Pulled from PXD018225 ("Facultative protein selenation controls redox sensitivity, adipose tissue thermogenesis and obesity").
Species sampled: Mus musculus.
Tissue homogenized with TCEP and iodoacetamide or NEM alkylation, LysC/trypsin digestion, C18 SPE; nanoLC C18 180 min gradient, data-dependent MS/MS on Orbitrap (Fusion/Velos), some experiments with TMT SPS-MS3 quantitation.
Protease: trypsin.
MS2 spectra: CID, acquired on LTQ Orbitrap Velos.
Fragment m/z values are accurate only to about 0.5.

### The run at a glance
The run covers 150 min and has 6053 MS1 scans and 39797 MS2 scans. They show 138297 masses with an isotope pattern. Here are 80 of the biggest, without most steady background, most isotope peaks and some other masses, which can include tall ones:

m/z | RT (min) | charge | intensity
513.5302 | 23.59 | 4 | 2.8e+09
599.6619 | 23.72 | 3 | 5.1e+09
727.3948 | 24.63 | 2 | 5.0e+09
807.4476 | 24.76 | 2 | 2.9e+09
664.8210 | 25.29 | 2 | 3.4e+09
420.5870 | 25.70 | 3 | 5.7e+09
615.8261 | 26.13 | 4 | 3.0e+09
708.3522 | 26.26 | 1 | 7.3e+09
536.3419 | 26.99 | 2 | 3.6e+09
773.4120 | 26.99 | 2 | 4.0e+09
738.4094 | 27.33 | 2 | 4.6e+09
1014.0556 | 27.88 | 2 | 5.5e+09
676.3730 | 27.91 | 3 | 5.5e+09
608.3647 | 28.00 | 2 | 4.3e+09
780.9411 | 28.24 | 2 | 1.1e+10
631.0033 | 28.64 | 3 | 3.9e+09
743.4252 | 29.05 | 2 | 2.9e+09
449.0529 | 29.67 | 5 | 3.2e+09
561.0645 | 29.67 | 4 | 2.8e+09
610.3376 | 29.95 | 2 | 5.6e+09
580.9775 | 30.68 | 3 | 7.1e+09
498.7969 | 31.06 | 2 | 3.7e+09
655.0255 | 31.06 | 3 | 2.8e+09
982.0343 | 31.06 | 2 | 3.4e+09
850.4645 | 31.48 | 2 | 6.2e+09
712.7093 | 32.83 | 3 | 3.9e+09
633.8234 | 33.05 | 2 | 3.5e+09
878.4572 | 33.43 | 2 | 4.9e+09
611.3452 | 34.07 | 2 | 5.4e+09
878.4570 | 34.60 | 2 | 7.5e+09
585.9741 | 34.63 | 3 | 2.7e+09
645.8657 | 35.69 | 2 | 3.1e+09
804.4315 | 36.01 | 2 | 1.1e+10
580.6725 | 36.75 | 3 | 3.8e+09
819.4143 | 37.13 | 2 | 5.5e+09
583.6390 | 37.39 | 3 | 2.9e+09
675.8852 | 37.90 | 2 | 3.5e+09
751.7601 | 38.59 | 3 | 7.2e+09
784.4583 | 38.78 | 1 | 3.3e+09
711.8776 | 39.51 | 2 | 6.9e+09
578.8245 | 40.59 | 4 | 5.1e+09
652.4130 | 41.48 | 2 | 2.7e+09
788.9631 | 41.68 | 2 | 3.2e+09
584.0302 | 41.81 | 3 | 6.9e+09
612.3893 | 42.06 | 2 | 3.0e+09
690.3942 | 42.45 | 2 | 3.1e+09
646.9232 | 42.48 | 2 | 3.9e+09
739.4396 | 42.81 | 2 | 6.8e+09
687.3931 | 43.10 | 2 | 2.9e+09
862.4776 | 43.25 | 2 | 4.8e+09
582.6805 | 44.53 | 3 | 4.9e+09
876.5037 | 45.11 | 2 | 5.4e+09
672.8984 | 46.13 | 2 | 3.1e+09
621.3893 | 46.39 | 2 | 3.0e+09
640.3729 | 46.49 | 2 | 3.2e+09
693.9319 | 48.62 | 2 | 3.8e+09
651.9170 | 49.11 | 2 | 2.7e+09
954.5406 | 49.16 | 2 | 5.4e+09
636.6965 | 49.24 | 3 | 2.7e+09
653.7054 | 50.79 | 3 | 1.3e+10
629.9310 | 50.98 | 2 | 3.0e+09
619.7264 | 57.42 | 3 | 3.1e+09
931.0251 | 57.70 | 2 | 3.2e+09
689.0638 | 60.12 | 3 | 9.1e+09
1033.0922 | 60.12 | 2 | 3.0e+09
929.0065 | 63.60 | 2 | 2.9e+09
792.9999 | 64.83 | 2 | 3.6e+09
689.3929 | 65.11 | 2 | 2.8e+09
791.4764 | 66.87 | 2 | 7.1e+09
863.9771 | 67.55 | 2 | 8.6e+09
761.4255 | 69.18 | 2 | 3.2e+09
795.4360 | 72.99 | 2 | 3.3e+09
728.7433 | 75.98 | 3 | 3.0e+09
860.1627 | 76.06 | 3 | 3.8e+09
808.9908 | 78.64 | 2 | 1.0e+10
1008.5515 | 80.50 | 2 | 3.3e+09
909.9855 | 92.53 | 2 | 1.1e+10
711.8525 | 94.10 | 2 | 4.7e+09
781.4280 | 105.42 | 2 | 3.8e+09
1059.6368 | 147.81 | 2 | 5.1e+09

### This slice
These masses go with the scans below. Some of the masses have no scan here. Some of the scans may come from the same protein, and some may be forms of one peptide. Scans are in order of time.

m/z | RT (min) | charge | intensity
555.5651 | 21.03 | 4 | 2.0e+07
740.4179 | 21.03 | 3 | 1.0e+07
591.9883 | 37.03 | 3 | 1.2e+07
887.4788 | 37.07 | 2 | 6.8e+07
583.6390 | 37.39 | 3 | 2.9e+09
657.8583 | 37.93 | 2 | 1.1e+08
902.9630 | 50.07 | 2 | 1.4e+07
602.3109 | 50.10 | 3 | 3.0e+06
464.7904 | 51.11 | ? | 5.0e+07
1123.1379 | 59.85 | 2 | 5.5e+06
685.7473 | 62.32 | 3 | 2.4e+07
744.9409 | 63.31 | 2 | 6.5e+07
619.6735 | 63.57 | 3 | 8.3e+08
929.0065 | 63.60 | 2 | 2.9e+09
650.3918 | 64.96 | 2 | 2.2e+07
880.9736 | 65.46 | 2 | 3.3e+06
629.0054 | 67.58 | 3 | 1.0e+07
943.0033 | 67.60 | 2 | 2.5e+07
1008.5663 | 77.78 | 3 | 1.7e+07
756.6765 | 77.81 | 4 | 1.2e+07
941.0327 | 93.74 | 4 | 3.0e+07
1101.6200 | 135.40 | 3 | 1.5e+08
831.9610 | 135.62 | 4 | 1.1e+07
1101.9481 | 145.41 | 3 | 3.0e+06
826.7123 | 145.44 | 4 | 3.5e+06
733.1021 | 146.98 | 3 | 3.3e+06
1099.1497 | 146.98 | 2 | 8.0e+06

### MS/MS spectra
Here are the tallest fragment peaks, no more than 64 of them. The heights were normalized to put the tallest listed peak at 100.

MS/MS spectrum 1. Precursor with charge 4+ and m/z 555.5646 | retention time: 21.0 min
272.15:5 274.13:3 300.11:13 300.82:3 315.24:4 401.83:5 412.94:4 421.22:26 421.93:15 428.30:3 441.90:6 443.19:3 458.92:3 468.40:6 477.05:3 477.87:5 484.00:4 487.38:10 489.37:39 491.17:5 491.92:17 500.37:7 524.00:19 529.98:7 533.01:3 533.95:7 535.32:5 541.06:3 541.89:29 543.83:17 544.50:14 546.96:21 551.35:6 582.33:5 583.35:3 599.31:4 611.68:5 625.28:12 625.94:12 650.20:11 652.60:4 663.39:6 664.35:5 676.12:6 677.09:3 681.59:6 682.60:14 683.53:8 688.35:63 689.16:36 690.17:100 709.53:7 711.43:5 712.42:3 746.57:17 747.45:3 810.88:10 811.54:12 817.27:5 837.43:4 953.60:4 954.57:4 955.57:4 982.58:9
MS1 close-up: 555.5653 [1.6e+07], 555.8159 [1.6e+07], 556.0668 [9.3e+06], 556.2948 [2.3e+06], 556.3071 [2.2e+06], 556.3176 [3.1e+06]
Match: (tmt)-K(tmt)SQNGLYEIENGRPR
Est. probability: 99%
Source protein: ADP-ribose pyrophosphatase, mitochondrial (Nudt9, Q8BVU5)
Fragment assignments: 690.17 is b_8++; 421.22 is y_7++; 543.83 is b_6++; 746.57 is b_9++; 682.60 is b_14+++; 300.11 is y_5++; 625.28 is b_7++; 650.20 is b_13+++; 810.88 is b_10++; 487.38 is b_5++; 709.53 is y_12++; 272.15 is y_2+; 599.31 is y_5+; 428.30 is y_3+

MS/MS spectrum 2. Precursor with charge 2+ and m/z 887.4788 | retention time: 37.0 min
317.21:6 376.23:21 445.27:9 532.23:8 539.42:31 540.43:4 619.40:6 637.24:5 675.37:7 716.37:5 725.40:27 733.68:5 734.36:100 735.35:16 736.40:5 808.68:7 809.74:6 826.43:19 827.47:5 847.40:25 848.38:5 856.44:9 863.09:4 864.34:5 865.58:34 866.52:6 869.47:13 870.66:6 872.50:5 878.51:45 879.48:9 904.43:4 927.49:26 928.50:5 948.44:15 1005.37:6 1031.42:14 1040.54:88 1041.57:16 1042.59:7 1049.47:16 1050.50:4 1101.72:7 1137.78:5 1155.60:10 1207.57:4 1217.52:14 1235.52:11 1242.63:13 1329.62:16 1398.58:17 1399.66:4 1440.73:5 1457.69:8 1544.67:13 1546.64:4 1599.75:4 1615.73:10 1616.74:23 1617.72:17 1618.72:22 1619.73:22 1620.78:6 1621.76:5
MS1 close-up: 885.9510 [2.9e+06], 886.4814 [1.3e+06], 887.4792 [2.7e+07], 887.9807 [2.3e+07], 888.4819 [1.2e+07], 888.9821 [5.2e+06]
Match: (tmt)-SQSSDLTTWYK(tmt)
Est. probability: 99%
Source protein: HBS1-like protein (Hbs1l, Q69ZS7)
Fragment assignments: 734.36 is b_5+; 1040.54 is y_6+; 878.51 is prec-H2O++; 539.42 is y_2+; 725.40 is y_3+; 927.49 is y_5+; 847.40 is b_6+; 376.23 is y_1+; 826.43 is y_4+; 1398.58 is b_10+; 1329.62 is y_9+; 735.35 is b_5+ iso1; 1049.47 is b_8+; 1041.57 is y_6+ iso1; 948.44 is b_7+; 1217.52 is b_9-H2O+; 1031.42 is b_8-H2O+; 1242.63 is y_8+; 1235.52 is b_9+; 1155.60 is y_7+; 445.27 is b_2+; 1457.69 is y_10+; 532.23 is b_3+; 619.40 is b_4+; 317.21 is b_1+; 827.47 is y_4+ iso1; 1440.73 is y_10-NH3+; 848.38 is b_6+ iso1; 716.37 is b_5-H2O+; 928.50 is y_5+ iso1; 1207.57 is a_9+; 1399.66 is b_10+ iso1; 1050.50 is b_8+ iso1; 540.43 is y_2+ iso1

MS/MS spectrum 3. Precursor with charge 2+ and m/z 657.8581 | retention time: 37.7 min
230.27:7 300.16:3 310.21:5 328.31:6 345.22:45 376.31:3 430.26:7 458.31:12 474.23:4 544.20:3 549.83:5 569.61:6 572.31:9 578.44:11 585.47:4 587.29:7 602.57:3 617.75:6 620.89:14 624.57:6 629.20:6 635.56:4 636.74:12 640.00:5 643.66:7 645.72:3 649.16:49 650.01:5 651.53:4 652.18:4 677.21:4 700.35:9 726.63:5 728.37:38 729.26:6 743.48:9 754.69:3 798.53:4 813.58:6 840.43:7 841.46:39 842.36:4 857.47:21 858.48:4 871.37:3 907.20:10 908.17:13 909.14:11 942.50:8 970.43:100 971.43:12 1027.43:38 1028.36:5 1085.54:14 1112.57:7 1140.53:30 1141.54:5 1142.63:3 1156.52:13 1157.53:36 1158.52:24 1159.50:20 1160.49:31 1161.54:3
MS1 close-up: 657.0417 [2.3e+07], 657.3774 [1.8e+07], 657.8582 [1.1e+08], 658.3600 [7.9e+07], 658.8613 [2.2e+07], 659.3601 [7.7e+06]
Match: (tmt)-C(nem)NGVLEGIR
Est. probability: 99%
Source protein: Myosin-9 (Myh9, Q8VDD5) (or a close relative)
Fragment assignments: 970.43 is b_6+; 649.16 is prec-H2O++; 345.22 is y_3+; 841.46 is b_5+; 1027.43 is b_7+; 728.37 is b_4+; 1140.53 is b_8+; 857.47 is y_8+; 971.43 is b_6+ iso1; 458.31 is b_1+; 700.35 is a_4+; 572.31 is b_2+; 743.48 is y_7+; 942.50 is a_6+; 430.26 is a_1+; 587.29 is y_5+; 1112.57 is a_8+; 840.43 is y_8-NH3+; 629.20 is b_3+; 729.26 is b_4+ iso1; 1141.54 is b_8+ iso1; 1028.36 is b_7+ iso1; 842.36 is b_5+ iso1; 858.48 is y_8+ iso1; 474.23 is y_4+; 544.20 is a_2+

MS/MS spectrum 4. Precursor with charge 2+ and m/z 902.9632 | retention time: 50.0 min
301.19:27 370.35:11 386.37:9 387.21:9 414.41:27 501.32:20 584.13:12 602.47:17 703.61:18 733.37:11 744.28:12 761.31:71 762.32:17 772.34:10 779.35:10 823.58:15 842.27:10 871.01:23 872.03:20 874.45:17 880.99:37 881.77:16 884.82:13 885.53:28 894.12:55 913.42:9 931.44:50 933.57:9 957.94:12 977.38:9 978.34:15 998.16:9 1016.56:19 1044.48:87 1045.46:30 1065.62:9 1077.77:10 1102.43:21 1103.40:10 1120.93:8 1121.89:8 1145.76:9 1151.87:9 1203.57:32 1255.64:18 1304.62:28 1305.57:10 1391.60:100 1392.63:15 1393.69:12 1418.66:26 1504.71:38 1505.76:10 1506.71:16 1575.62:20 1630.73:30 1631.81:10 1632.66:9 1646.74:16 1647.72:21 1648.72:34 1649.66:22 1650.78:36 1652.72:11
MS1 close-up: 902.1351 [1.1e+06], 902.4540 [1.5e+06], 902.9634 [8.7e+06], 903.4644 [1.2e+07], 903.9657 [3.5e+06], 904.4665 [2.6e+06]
Match: (tmt)-AISTTC(nem)IPNYPDR
Est. probability: 99%
Source protein: Phosducin-like protein 3 (Pdcl3, Q8BVF2)
Fragment assignments: 1391.60 is y_11+; 1044.48 is b_7+; 761.31 is y_6+; 894.12 is prec-H2O++; 931.44 is b_6+; 1504.71 is y_12+; 1203.57 is y_9+; 1045.46 is b_7+ iso1; 1630.73 is b_12+; 1304.62 is y_10+; 301.19 is b_1+; 414.41 is b_2+; 1418.66 is b_10+; 1102.43 is y_8+; 501.32 is b_3+; 1016.56 is a_7+; 1255.64 is b_9+; 874.45 is y_7+; 602.47 is b_4+ or y_9++; 762.32 is y_6+ iso1; 1392.63 is y_11+ iso1; 1631.81 is b_12+ iso1; 1305.57 is y_10+ iso1; 1505.76 is y_12+ iso1; 1103.40 is y_8+ iso1; 386.37 is a_2+; 913.42 is b_6-H2O+; 387.21 is y_3+

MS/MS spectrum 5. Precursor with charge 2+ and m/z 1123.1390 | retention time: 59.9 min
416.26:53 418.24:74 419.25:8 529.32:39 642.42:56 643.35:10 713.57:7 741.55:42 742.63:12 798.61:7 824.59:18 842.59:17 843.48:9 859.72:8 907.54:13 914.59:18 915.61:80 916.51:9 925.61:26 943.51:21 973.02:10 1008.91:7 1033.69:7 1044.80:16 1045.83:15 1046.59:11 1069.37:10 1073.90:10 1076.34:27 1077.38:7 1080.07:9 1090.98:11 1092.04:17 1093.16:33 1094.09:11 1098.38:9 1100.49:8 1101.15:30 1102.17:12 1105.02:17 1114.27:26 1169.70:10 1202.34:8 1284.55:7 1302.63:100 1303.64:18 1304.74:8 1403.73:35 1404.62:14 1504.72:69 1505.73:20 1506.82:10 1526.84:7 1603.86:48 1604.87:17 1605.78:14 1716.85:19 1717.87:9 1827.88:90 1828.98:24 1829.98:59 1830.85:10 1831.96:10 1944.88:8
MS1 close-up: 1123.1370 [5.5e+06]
Match: (tmt)-ADLIVTTPEK(tmt)WDGVSR
Est. probability: 99%
Source protein: Activating signal cointegrator 1 complex subunit 3 (Ascc3, E9PZJ8)
Fragment assignments: 1302.63 is y_9+; 1827.88 is b_12+; 915.61 is y_14++; 418.24 is y_4+; 1504.72 is y_11+; 1829.98 is y_14+; 642.42 is b_4+; 416.26 is b_2+; 1603.86 is y_12+; 741.55 is b_5+; 529.32 is b_3+; 1403.73 is y_10+; 1114.27 is prec-H2O++; 925.61 is b_7-H2O+; 1828.98 is b_12+ iso1; 943.51 is b_7+; 1505.73 is y_11+ iso1; 1716.85 is y_13+; 1303.64 is y_9+ iso1; 914.59 is b_12++; 824.59 is b_6-H2O+; 842.59 is b_6+; 1604.87 is y_12+ iso1; 1404.62 is y_10+ iso1; 742.63 is b_5+ iso1; 973.02 is y_15++; 1169.70 is b_9+; 1830.85 is y_14+ iso1; 643.35 is b_4+ iso1; 843.48 is b_6+ iso1; 1717.87 is y_13+ iso1; 419.25 is y_4+ iso1; 1526.84 is b_10+; 713.57 is a_5+; 1284.55 is y_9-H2O+

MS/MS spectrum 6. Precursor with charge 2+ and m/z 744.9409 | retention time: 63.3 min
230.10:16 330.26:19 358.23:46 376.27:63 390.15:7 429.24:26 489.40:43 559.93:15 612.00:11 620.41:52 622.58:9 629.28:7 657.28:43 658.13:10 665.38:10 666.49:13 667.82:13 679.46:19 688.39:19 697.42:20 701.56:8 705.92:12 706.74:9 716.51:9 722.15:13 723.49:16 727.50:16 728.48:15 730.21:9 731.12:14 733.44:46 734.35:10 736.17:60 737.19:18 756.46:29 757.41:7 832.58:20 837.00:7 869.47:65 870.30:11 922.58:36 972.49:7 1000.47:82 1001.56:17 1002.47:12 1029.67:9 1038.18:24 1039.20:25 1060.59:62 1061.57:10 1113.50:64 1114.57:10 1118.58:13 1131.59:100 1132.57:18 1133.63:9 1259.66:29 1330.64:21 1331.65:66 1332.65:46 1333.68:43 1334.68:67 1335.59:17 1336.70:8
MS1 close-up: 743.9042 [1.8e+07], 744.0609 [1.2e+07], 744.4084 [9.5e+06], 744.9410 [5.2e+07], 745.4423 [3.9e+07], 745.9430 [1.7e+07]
Match: (tmt)-QAC(nem)VLMIK(tmt)
Est. probability: 99%
Source protein: Myosin-9 (Myh9, Q8VDD5)
Fragment assignments: 1131.59 is y_7+; 1000.47 is b_6+; 869.47 is b_5+; 1113.50 is b_7+; 376.27 is y_1+; 1060.59 is y_6+; 736.17 is prec-H2O++; 620.41 is y_3+; 358.23 is b_1+; 733.44 is y_4+; 489.40 is y_2+; 657.28 is b_3+; 756.46 is b_4+; 429.24 is b_2+; 832.58 is y_5+; 330.26 is a_1+; 1132.57 is y_7+ iso1; 1001.56 is b_6+ iso1; 870.30 is b_5+ iso1; 658.13 is b_3+ iso1; 734.35 is y_4+ iso1; 1061.57 is y_6+ iso1; 972.49 is a_6+; 629.28 is a_3+; 757.41 is b_4+ iso1

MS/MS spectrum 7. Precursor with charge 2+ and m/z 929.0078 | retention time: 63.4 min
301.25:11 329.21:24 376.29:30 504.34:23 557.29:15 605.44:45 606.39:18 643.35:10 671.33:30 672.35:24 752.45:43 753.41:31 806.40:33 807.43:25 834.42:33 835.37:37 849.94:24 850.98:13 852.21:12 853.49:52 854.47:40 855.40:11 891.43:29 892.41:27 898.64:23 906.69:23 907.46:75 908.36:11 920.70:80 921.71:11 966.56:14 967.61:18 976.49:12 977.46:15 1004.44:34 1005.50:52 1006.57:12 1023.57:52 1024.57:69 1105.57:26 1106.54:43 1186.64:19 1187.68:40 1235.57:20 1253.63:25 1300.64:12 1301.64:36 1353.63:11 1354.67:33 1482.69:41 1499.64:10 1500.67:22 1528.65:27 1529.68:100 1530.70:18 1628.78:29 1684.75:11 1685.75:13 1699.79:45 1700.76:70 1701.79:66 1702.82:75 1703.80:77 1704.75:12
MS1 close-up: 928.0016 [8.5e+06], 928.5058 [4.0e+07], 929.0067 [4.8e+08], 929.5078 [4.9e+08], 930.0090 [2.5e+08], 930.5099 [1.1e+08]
Match: (tmt)-VC(nem)NYGLTFTQK(tmt)
Est. probability: 99%
Source protein: Non-selective voltage-gated ion channel VDAC3 (Vdac3, Q60931)
Fragment assignments: 853.49 is y_5+; 1023.57 is y_7+; 605.44 is y_3+; 752.45 is y_4+; 1004.44 is b_6+; 834.42 is b_4+; 806.40 is a_4+; 671.33 is b_3+; 376.29 is y_1+; 891.43 is b_5+; 1528.65 is y_10+; 1105.57 is b_7+; 329.21 is b_1+; 504.34 is y_2+; 1235.57 is b_8-NH3+; 1186.64 is y_8+; 606.39 is y_3+ iso1; 557.29 is b_2+; 966.56 is y_6+; 976.49 is a_6+; 1300.64 is y_9+; 1353.63 is b_9+; 301.25 is a_1+; 643.35 is a_3+

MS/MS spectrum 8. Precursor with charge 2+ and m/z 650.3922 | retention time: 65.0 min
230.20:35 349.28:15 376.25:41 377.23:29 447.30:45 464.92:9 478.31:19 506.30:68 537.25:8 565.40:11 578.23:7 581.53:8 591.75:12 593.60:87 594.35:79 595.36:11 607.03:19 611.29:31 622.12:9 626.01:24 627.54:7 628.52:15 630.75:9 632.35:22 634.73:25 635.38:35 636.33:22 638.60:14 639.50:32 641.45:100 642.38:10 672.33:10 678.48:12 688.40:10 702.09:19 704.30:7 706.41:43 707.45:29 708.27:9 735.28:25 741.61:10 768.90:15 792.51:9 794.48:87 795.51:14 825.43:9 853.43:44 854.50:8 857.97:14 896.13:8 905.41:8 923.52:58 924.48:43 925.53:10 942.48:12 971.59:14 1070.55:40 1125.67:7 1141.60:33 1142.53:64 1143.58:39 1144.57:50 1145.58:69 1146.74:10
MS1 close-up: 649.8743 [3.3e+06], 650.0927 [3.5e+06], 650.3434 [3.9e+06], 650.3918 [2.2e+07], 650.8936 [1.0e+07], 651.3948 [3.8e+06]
Match: (tmt)-FESLFAK(tmt)
Est. probability: 99%
Source protein: Phospholipid-transporting ATPase ABCA3 (Abca3, Q8R420)
Fragment assignments: 641.45 is prec-H2O++; 794.48 is y_5+; 506.30 is b_2+; 923.52 is y_6+; 447.30 is y_2+; 853.43 is b_5+; 706.41 is b_4+; 376.25 is y_1+; 707.45 is y_4+; 377.23 is b_1+; 478.31 is a_2+; 349.28 is a_1+; 795.51 is y_5+ iso1; 565.40 is a_3+; 688.40 is b_4-H2O+; 708.27 is y_4+ iso1; 825.43 is a_5+; 854.50 is b_5+ iso1

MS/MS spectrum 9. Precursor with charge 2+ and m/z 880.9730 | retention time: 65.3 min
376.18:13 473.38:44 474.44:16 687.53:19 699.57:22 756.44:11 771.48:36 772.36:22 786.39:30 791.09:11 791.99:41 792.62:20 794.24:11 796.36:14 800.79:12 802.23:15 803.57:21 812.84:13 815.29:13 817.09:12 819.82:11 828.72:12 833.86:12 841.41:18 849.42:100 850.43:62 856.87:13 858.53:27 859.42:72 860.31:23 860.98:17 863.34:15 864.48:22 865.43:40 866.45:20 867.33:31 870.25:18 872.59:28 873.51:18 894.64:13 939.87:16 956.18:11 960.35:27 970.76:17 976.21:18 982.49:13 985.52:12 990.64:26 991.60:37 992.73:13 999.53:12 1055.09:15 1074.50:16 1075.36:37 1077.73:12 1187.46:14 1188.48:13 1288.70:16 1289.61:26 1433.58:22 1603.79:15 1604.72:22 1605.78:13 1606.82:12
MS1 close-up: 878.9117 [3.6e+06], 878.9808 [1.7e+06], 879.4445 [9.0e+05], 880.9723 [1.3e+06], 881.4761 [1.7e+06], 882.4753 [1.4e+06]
Match: (tmt)-VVC(nem)DGMDLTPK(tmt)
Est. probability: 90%
Source protein: Diacylglycerol kinase zeta (Dgkz, Q80UP3)
Fragment assignments: 473.38 is y_2+; 771.48 is b_4+; 990.64 is y_7+; 772.36 is b_4+ iso1; 687.53 is y_4+; 1074.50 is b_7+; 474.44 is y_2+ iso1; 1288.70 is b_9+; 1187.46 is b_8+; 376.18 is y_1+

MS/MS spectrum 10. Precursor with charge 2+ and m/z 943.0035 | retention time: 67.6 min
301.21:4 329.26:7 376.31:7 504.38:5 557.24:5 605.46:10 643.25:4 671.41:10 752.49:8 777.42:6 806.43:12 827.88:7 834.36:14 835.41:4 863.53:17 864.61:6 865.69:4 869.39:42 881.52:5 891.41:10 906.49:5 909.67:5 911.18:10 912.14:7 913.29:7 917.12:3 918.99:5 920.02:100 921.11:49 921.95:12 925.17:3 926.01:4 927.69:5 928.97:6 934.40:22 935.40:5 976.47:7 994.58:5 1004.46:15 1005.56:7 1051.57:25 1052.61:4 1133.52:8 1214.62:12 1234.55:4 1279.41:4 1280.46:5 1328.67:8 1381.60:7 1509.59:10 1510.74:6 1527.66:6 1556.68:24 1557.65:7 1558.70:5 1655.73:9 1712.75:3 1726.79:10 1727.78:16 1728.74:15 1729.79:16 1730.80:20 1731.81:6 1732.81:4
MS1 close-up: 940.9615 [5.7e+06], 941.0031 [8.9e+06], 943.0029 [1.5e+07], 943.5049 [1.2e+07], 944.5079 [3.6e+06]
Relative to scan 7, this peptide measures about 27.99 Da heavier. Shared peaks include that scan's b_3+, b_4+, b_5+, b_6+, y_1+, y_2+, y_3+ and y_4+. Moved by the same mass: scan 7's b_7+ to 1133.52, b_9+ to 1381.60, y_5+ to 881.52, y_6+ to 994.58, y_7+ to 1051.57.
Match: (tmt)-VC(nem)NYGLT(fo)FTQK(tmt)
Est. probability: 90%
Source protein: Non-selective voltage-gated ion channel VDAC3 (Vdac3, Q60931)
Fragment assignments: 1051.57 is y_7+; 1556.68 is y_10+; 1004.46 is b_6+; 834.36 is b_4+; 1214.62 is y_8+; 806.43 is a_4+; 1509.59 is b_10+; 671.41 is b_3+; 891.41 is b_5+; 605.46 is y_3+; 1133.52 is b_7+; 1328.67 is y_9+; 752.49 is y_4+; 329.26 is b_1+; 376.31 is y_1+; 1381.60 is b_9+; 1557.65 is y_10+ iso1; 1005.56 is b_6+ iso1; 1510.74 is b_10+ iso1; 557.24 is b_2+; 881.52 is y_5+; 504.38 is y_2+; 1280.46 is b_8+; 994.58 is y_6+; 1052.61 is y_7+ iso1; 835.41 is b_4+ iso1; 643.25 is a_3+; 301.21 is a_1+

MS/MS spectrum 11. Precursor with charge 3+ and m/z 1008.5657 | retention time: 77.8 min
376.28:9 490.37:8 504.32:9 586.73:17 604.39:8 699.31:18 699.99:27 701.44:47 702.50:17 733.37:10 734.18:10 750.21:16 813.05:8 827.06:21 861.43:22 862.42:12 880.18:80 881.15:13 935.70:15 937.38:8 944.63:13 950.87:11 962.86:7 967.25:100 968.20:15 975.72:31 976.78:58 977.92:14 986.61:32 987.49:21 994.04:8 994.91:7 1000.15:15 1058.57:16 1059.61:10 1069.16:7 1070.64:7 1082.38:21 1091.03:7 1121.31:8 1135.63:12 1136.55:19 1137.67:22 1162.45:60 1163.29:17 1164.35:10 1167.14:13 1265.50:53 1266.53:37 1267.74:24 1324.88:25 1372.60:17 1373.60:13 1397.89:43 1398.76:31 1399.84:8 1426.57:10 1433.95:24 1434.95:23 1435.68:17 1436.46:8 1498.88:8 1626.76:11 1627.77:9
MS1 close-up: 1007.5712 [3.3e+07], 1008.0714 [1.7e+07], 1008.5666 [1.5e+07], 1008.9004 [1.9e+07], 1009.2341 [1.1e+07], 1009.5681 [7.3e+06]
Match: (tmt)-FLNEQFQEPYTPELK(tmt)PVEK(tmt)
Est. probability: 99%
Source protein: Activating signal cointegrator 1 complex subunit 3 (Ascc3, E9PZJ8)
Fragment assignments: 880.18 is y_11++; 1162.45 is b_15++; 1265.50 is b_8+; 701.44 is y_4+; 1397.89 is y_8+; 1266.53 is b_8+ iso1; 1398.76 is y_8+ iso1; 1324.88 is b_18++; 861.43 is b_5+; 1082.38 is y_14++; 1136.55 is b_7+; 699.31 is y_8++; 702.50 is y_4+ iso1; 750.21 is y_9++; 1058.57 is y_5+; 935.70 is y_12-H2O++; 944.63 is y_12++; 1626.76 is b_11+; 1059.61 is y_5+ iso1; 733.37 is b_4+; 376.28 is y_1+; 1627.77 is b_11+ iso1; 1498.88 is y_9+; 490.37 is b_2+

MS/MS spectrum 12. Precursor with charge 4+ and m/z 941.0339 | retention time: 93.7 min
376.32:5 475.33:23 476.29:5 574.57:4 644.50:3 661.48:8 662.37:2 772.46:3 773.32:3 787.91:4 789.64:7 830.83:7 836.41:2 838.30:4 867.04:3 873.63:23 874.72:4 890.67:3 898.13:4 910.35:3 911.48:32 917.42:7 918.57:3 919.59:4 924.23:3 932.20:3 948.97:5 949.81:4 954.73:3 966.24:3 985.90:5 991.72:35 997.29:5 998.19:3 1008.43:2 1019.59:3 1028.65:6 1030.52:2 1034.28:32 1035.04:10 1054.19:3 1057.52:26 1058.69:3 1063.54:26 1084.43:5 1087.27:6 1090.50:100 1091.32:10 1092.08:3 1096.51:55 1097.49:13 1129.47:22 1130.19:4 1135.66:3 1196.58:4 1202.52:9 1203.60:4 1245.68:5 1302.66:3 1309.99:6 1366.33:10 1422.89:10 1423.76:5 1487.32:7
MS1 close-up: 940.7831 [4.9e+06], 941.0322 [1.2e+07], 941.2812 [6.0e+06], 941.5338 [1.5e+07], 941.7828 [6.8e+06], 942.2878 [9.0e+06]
Match: (tmt)-ESLK(tmt)ELEEEEAEK(tmt)EEQLLQQSVVK(tmt)
Est. probability: 99%
Source protein: Phosducin-like protein 3 (Pdcl3, Q8BVF2)
Fragment assignments: 1090.50 is b_22-H2O+++; 1096.51 is b_22+++; 991.72 is b_19+++; 911.48 is b_17+++; 1034.28 is b_20+++; 1063.54 is b_21+++; 475.33 is y_2+; 873.63 is b_11++ or b_16+++; 1366.33 is b_17++; 1422.89 is b_18++; 661.48 is y_4+; 789.64 is y_5+; 917.42 is y_6+; 1309.99 is b_16++; 1245.68 is b_15++; 376.32 is y_1+; 476.29 is y_2+ iso1; 574.57 is y_3+; 772.46 is y_5-NH3+; 918.57 is y_6+ iso1; 1030.52 is y_7+; 662.37 is y_4+ iso1

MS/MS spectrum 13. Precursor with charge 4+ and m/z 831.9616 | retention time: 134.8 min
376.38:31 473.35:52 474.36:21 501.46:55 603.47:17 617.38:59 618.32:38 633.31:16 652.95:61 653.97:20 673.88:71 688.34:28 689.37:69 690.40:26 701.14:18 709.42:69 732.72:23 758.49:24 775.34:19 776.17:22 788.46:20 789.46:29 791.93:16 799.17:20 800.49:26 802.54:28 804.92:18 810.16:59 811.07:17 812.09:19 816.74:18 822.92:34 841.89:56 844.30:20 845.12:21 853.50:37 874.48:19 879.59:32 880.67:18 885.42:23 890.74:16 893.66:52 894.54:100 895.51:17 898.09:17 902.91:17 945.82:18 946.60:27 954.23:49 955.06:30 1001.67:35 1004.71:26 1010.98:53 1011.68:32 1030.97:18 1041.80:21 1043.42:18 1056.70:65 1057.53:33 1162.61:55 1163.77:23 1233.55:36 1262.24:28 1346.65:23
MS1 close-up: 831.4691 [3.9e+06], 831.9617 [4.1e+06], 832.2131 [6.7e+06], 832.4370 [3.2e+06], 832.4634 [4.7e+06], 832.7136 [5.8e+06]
Match: (tmt)-K(tmt)LEGDSTDLSDQIAELQAQIAELK(tmt) plus a sodium ion in place of a proton (+21.982 Da), site not determined
Est. probability: 90%
Source protein: Myosin-9 (Myh9, Q8VDD5)
Fragment assignments: 689.37 is y_4+; 709.42 is b_9++; 652.95 is b_8++; 501.46 is b_5++ or y_7++; 1162.61 is y_19++ or b_17++; 1010.98 is y_16++; 853.50 is y_13++; 1001.67 is y_7+ or b_5+; 376.38 is y_1+; 789.46 is y_12++; 802.54 is y_5+; 1262.24 is b_19++; 690.40 is y_4+ iso1; 874.48 is b_12++

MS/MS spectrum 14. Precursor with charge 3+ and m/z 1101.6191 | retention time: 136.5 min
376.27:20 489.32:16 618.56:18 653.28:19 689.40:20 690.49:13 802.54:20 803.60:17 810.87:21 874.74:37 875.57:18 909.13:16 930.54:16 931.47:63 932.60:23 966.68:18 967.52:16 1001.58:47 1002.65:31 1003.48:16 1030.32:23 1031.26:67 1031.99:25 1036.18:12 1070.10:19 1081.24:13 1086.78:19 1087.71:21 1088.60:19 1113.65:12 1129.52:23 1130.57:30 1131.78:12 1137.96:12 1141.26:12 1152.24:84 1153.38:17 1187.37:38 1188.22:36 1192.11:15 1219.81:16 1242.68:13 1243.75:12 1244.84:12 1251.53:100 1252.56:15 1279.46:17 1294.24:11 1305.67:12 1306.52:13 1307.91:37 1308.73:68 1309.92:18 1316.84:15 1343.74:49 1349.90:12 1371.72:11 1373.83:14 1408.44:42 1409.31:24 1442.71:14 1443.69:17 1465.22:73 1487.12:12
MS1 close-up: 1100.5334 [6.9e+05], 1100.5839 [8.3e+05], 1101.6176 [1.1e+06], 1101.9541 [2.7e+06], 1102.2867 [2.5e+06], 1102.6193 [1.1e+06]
Relative to scan 13, this peptide measures about 21.98 Da lighter. Recurring here: that scan's b_8++, b_12++, y_1+, y_4+ and y_5+. Moved by the same mass, divided by the ion's charge: that scan's b_19++ to 1251.53.
Match: (tmt)-K(tmt)LEGDSTDLSDQIAELQAQIAELK(tmt)
Est. probability: 99%
Source protein: Myosin-9 (Myh9, Q8VDD5)
Fragment assignments: 1251.53 is b_19++; 1031.26 is b_15++; 931.47 is b_13++; 1001.58 is y_7+ or b_5+; 1187.37 is b_18++; 874.74 is b_12++; 1307.91 is b_20++; 1129.52 is y_8+; 810.87 is b_11++; 1087.71 is b_16++; 376.27 is y_1+; 802.54 is y_5+; 689.40 is y_4+; 653.28 is b_8++; 966.68 is b_14++; 489.32 is y_2+; 930.54 is y_6+; 1442.71 is y_11+; 1242.68 is y_9+; 1243.75 is y_9+ iso1; 1371.72 is y_10+

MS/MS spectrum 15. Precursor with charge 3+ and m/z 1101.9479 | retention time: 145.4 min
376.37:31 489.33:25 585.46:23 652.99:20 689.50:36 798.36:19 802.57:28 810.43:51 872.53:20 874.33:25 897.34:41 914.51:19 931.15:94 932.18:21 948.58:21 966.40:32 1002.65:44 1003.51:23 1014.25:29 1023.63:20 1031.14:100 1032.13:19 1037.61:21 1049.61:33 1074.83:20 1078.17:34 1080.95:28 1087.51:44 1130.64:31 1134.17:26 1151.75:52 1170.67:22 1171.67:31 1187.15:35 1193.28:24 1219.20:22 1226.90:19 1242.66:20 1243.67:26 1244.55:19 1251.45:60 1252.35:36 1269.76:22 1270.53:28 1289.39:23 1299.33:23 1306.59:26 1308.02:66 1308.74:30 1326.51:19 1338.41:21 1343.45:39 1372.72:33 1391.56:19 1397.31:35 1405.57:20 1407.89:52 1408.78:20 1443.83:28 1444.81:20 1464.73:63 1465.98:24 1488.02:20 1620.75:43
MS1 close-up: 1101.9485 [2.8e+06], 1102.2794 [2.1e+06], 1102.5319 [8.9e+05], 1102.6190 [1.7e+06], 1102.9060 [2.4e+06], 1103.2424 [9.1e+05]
Against scan 14, the neutral mass is about 0.99 Da heavier. Recurring here: that scan's b_16++, b_18++, b_19++, b_20++, y_1+, y_2+, y_4+ and y_5+.
Match: (tmt)-K(tmt)LEGDSTDLSDQIAELQAQ(deam)IAELK(tmt)
Est. probability: 95%
Source protein: Myosin-9 (Myh9, Q8VDD5)
Fragment assignments: 1031.14 is b_15++; 931.15 is b_13++; 1308.02 is b_20++; 1464.73 is b_23++; 1251.45 is b_19++; 1151.75 is b_17++; 810.43 is b_11++; 1002.65 is y_7+; 1087.51 is b_16++; 689.50 is y_4+; 1187.15 is b_18++; 1372.72 is y_10+; 966.40 is b_14++; 1171.67 is b_7-H2O+; 1130.64 is y_8+; 376.37 is y_1+; 1443.83 is y_11+; 802.57 is y_5+; 1243.67 is y_9+; 874.33 is b_12++; 489.33 is y_2+; 1003.51 is y_7+ iso1; 1299.33 is b_20-H2O++; 1444.81 is y_11+ iso1; 652.99 is b_8++; 1242.66 is b_19-H2O++; 914.51 is y_6-NH3+; 1244.55 is y_9+ iso1

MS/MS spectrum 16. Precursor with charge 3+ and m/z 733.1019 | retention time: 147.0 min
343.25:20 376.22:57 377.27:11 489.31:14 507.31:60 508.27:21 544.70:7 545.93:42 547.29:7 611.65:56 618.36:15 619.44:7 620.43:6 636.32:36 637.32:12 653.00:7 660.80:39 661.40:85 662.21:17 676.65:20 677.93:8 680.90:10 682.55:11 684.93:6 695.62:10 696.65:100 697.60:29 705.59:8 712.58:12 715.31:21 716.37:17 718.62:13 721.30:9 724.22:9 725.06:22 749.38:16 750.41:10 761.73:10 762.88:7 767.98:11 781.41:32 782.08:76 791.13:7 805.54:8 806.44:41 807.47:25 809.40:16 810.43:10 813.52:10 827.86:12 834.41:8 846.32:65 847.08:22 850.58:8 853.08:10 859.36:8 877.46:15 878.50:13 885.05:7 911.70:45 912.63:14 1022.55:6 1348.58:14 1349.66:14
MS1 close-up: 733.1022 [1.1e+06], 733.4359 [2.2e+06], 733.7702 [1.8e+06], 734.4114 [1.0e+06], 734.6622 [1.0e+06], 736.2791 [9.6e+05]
Match: (tmt)-LPIGAQPLAMVAGLEMK(tmt)
Est. probability: 99%
Source protein: Inositol polyphosphate 5-phosphatase OCRL (Ocrl, Q6NVF0)
Fragment assignments: 696.65 is b_12++; 846.32 is b_15++; 507.31 is y_2+; 376.22 is y_1+; 611.65 is b_10++; 911.70 is b_16++; 545.93 is b_9++; 806.44 is y_5+; 660.80 is b_11++; 636.32 is y_3+; 781.41 is b_14++; 807.47 is y_5+ iso1; 725.06 is b_13++; 508.27 is y_2+ iso1; 343.25 is b_1+; 749.38 is y_4+; 809.40 is b_6+; 877.46 is y_6+; 618.36 is y_3-H2O+; 489.31 is y_2-H2O+; 637.32 is y_3+ iso1; 377.27 is y_1+ iso1; 750.41 is y_4+ iso1; 810.43 is b_6+ iso1; 859.36 is y_6-H2O+; 619.44 is y_3-H2O+ iso1

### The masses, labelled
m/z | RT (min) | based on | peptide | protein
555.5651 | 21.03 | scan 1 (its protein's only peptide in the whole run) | (tmt)-K(tmt)SQNGLYEIENGRPR | Nudt9 (rests on one peptide)
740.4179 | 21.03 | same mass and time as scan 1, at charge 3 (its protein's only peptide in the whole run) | (tmt)-K(tmt)SQNGLYEIENGRPR | Nudt9 (rests on one peptide)
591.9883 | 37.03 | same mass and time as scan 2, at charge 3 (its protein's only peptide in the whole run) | (tmt)-SQSSDLTTWYK(tmt) | Hbs1l (rests on one peptide)
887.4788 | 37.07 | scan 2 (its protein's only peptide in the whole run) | (tmt)-SQSSDLTTWYK(tmt) | Hbs1l (rests on one peptide)
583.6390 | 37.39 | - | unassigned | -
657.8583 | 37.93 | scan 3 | (tmt)-C(nem)NGVLEGIR | Myh9 (or a close relative)
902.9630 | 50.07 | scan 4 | (tmt)-AISTTC(nem)IPNYPDR | Pdcl3
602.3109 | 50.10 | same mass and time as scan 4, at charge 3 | (tmt)-AISTTC(nem)IPNYPDR | Pdcl3
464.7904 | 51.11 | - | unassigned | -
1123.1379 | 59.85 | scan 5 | (tmt)-ADLIVTTPEK(tmt)WDGVSR | Ascc3
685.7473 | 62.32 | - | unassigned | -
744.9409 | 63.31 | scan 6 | (tmt)-QAC(nem)VLMIK(tmt) | Myh9
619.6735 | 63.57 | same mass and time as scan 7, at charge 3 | (tmt)-VC(nem)NYGLTFTQK(tmt) | Vdac3
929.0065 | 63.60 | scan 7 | (tmt)-VC(nem)NYGLTFTQK(tmt) | Vdac3
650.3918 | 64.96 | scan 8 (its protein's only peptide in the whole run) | (tmt)-FESLFAK(tmt) | Abca3 (rests on one peptide)
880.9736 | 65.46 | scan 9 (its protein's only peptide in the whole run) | (tmt)-VVC(nem)DGMDLTPK(tmt) | Dgkz (rests on one peptide)
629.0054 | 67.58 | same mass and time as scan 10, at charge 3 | (tmt)-VC(nem)NYGLT(fo)FTQK(tmt) | Vdac3
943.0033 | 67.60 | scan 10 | (tmt)-VC(nem)NYGLT(fo)FTQK(tmt) | Vdac3
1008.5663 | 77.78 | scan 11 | (tmt)-FLNEQFQEPYTPELK(tmt)PVEK(tmt) | Ascc3
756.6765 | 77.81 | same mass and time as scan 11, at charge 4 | (tmt)-FLNEQFQEPYTPELK(tmt)PVEK(tmt) | Ascc3
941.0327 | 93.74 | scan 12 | (tmt)-ESLK(tmt)ELEEEEAEK(tmt)EEQLLQQSVVK(tmt) | Pdcl3
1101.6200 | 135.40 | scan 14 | (tmt)-K(tmt)LEGDSTDLSDQIAELQAQIAELK(tmt) | Myh9
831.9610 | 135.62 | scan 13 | (tmt)-K(tmt)LEGDSTDLSDQIAELQAQIAELK(tmt) with a sodium ion in place of a proton (+21.982 Da) (unlocalised) | Myh9
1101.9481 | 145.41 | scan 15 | (tmt)-K(tmt)LEGDSTDLSDQIAELQAQ(deam)IAELK(tmt) | Myh9
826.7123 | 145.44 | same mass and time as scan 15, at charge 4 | (tmt)-K(tmt)LEGDSTDLSDQIAELQAQ(deam)IAELK(tmt) | Myh9
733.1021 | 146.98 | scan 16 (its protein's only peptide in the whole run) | (tmt)-LPIGAQPLAMVAGLEMK(tmt) | Ocrl (rests on one peptide)
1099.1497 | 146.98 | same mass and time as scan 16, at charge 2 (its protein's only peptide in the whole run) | (tmt)-LPIGAQPLAMVAGLEMK(tmt) | Ocrl (rests on one peptide)

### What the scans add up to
- Scans 3, 6, 13, 14 and 15: 3 peptides of Myosin-9 (Myh9, Q8VDD5). These scans cover residues 694-702, 738-745 and 1052-1075 of its 1960 residues. 1 of the peptides could also come from a close relative.
- Scans 4 and 12: 2 peptides of Phosducin-like protein 3 (Pdcl3, Q8BVF2). These scans cover residues 24-47 and 150-162 of its 240 residues.
- Scans 5 and 11: 2 peptides of Activating signal cointegrator 1 complex subunit 3 (Ascc3, E9PZJ8). These scans cover residues 199-217 and 1422-1437 of its 2198 residues.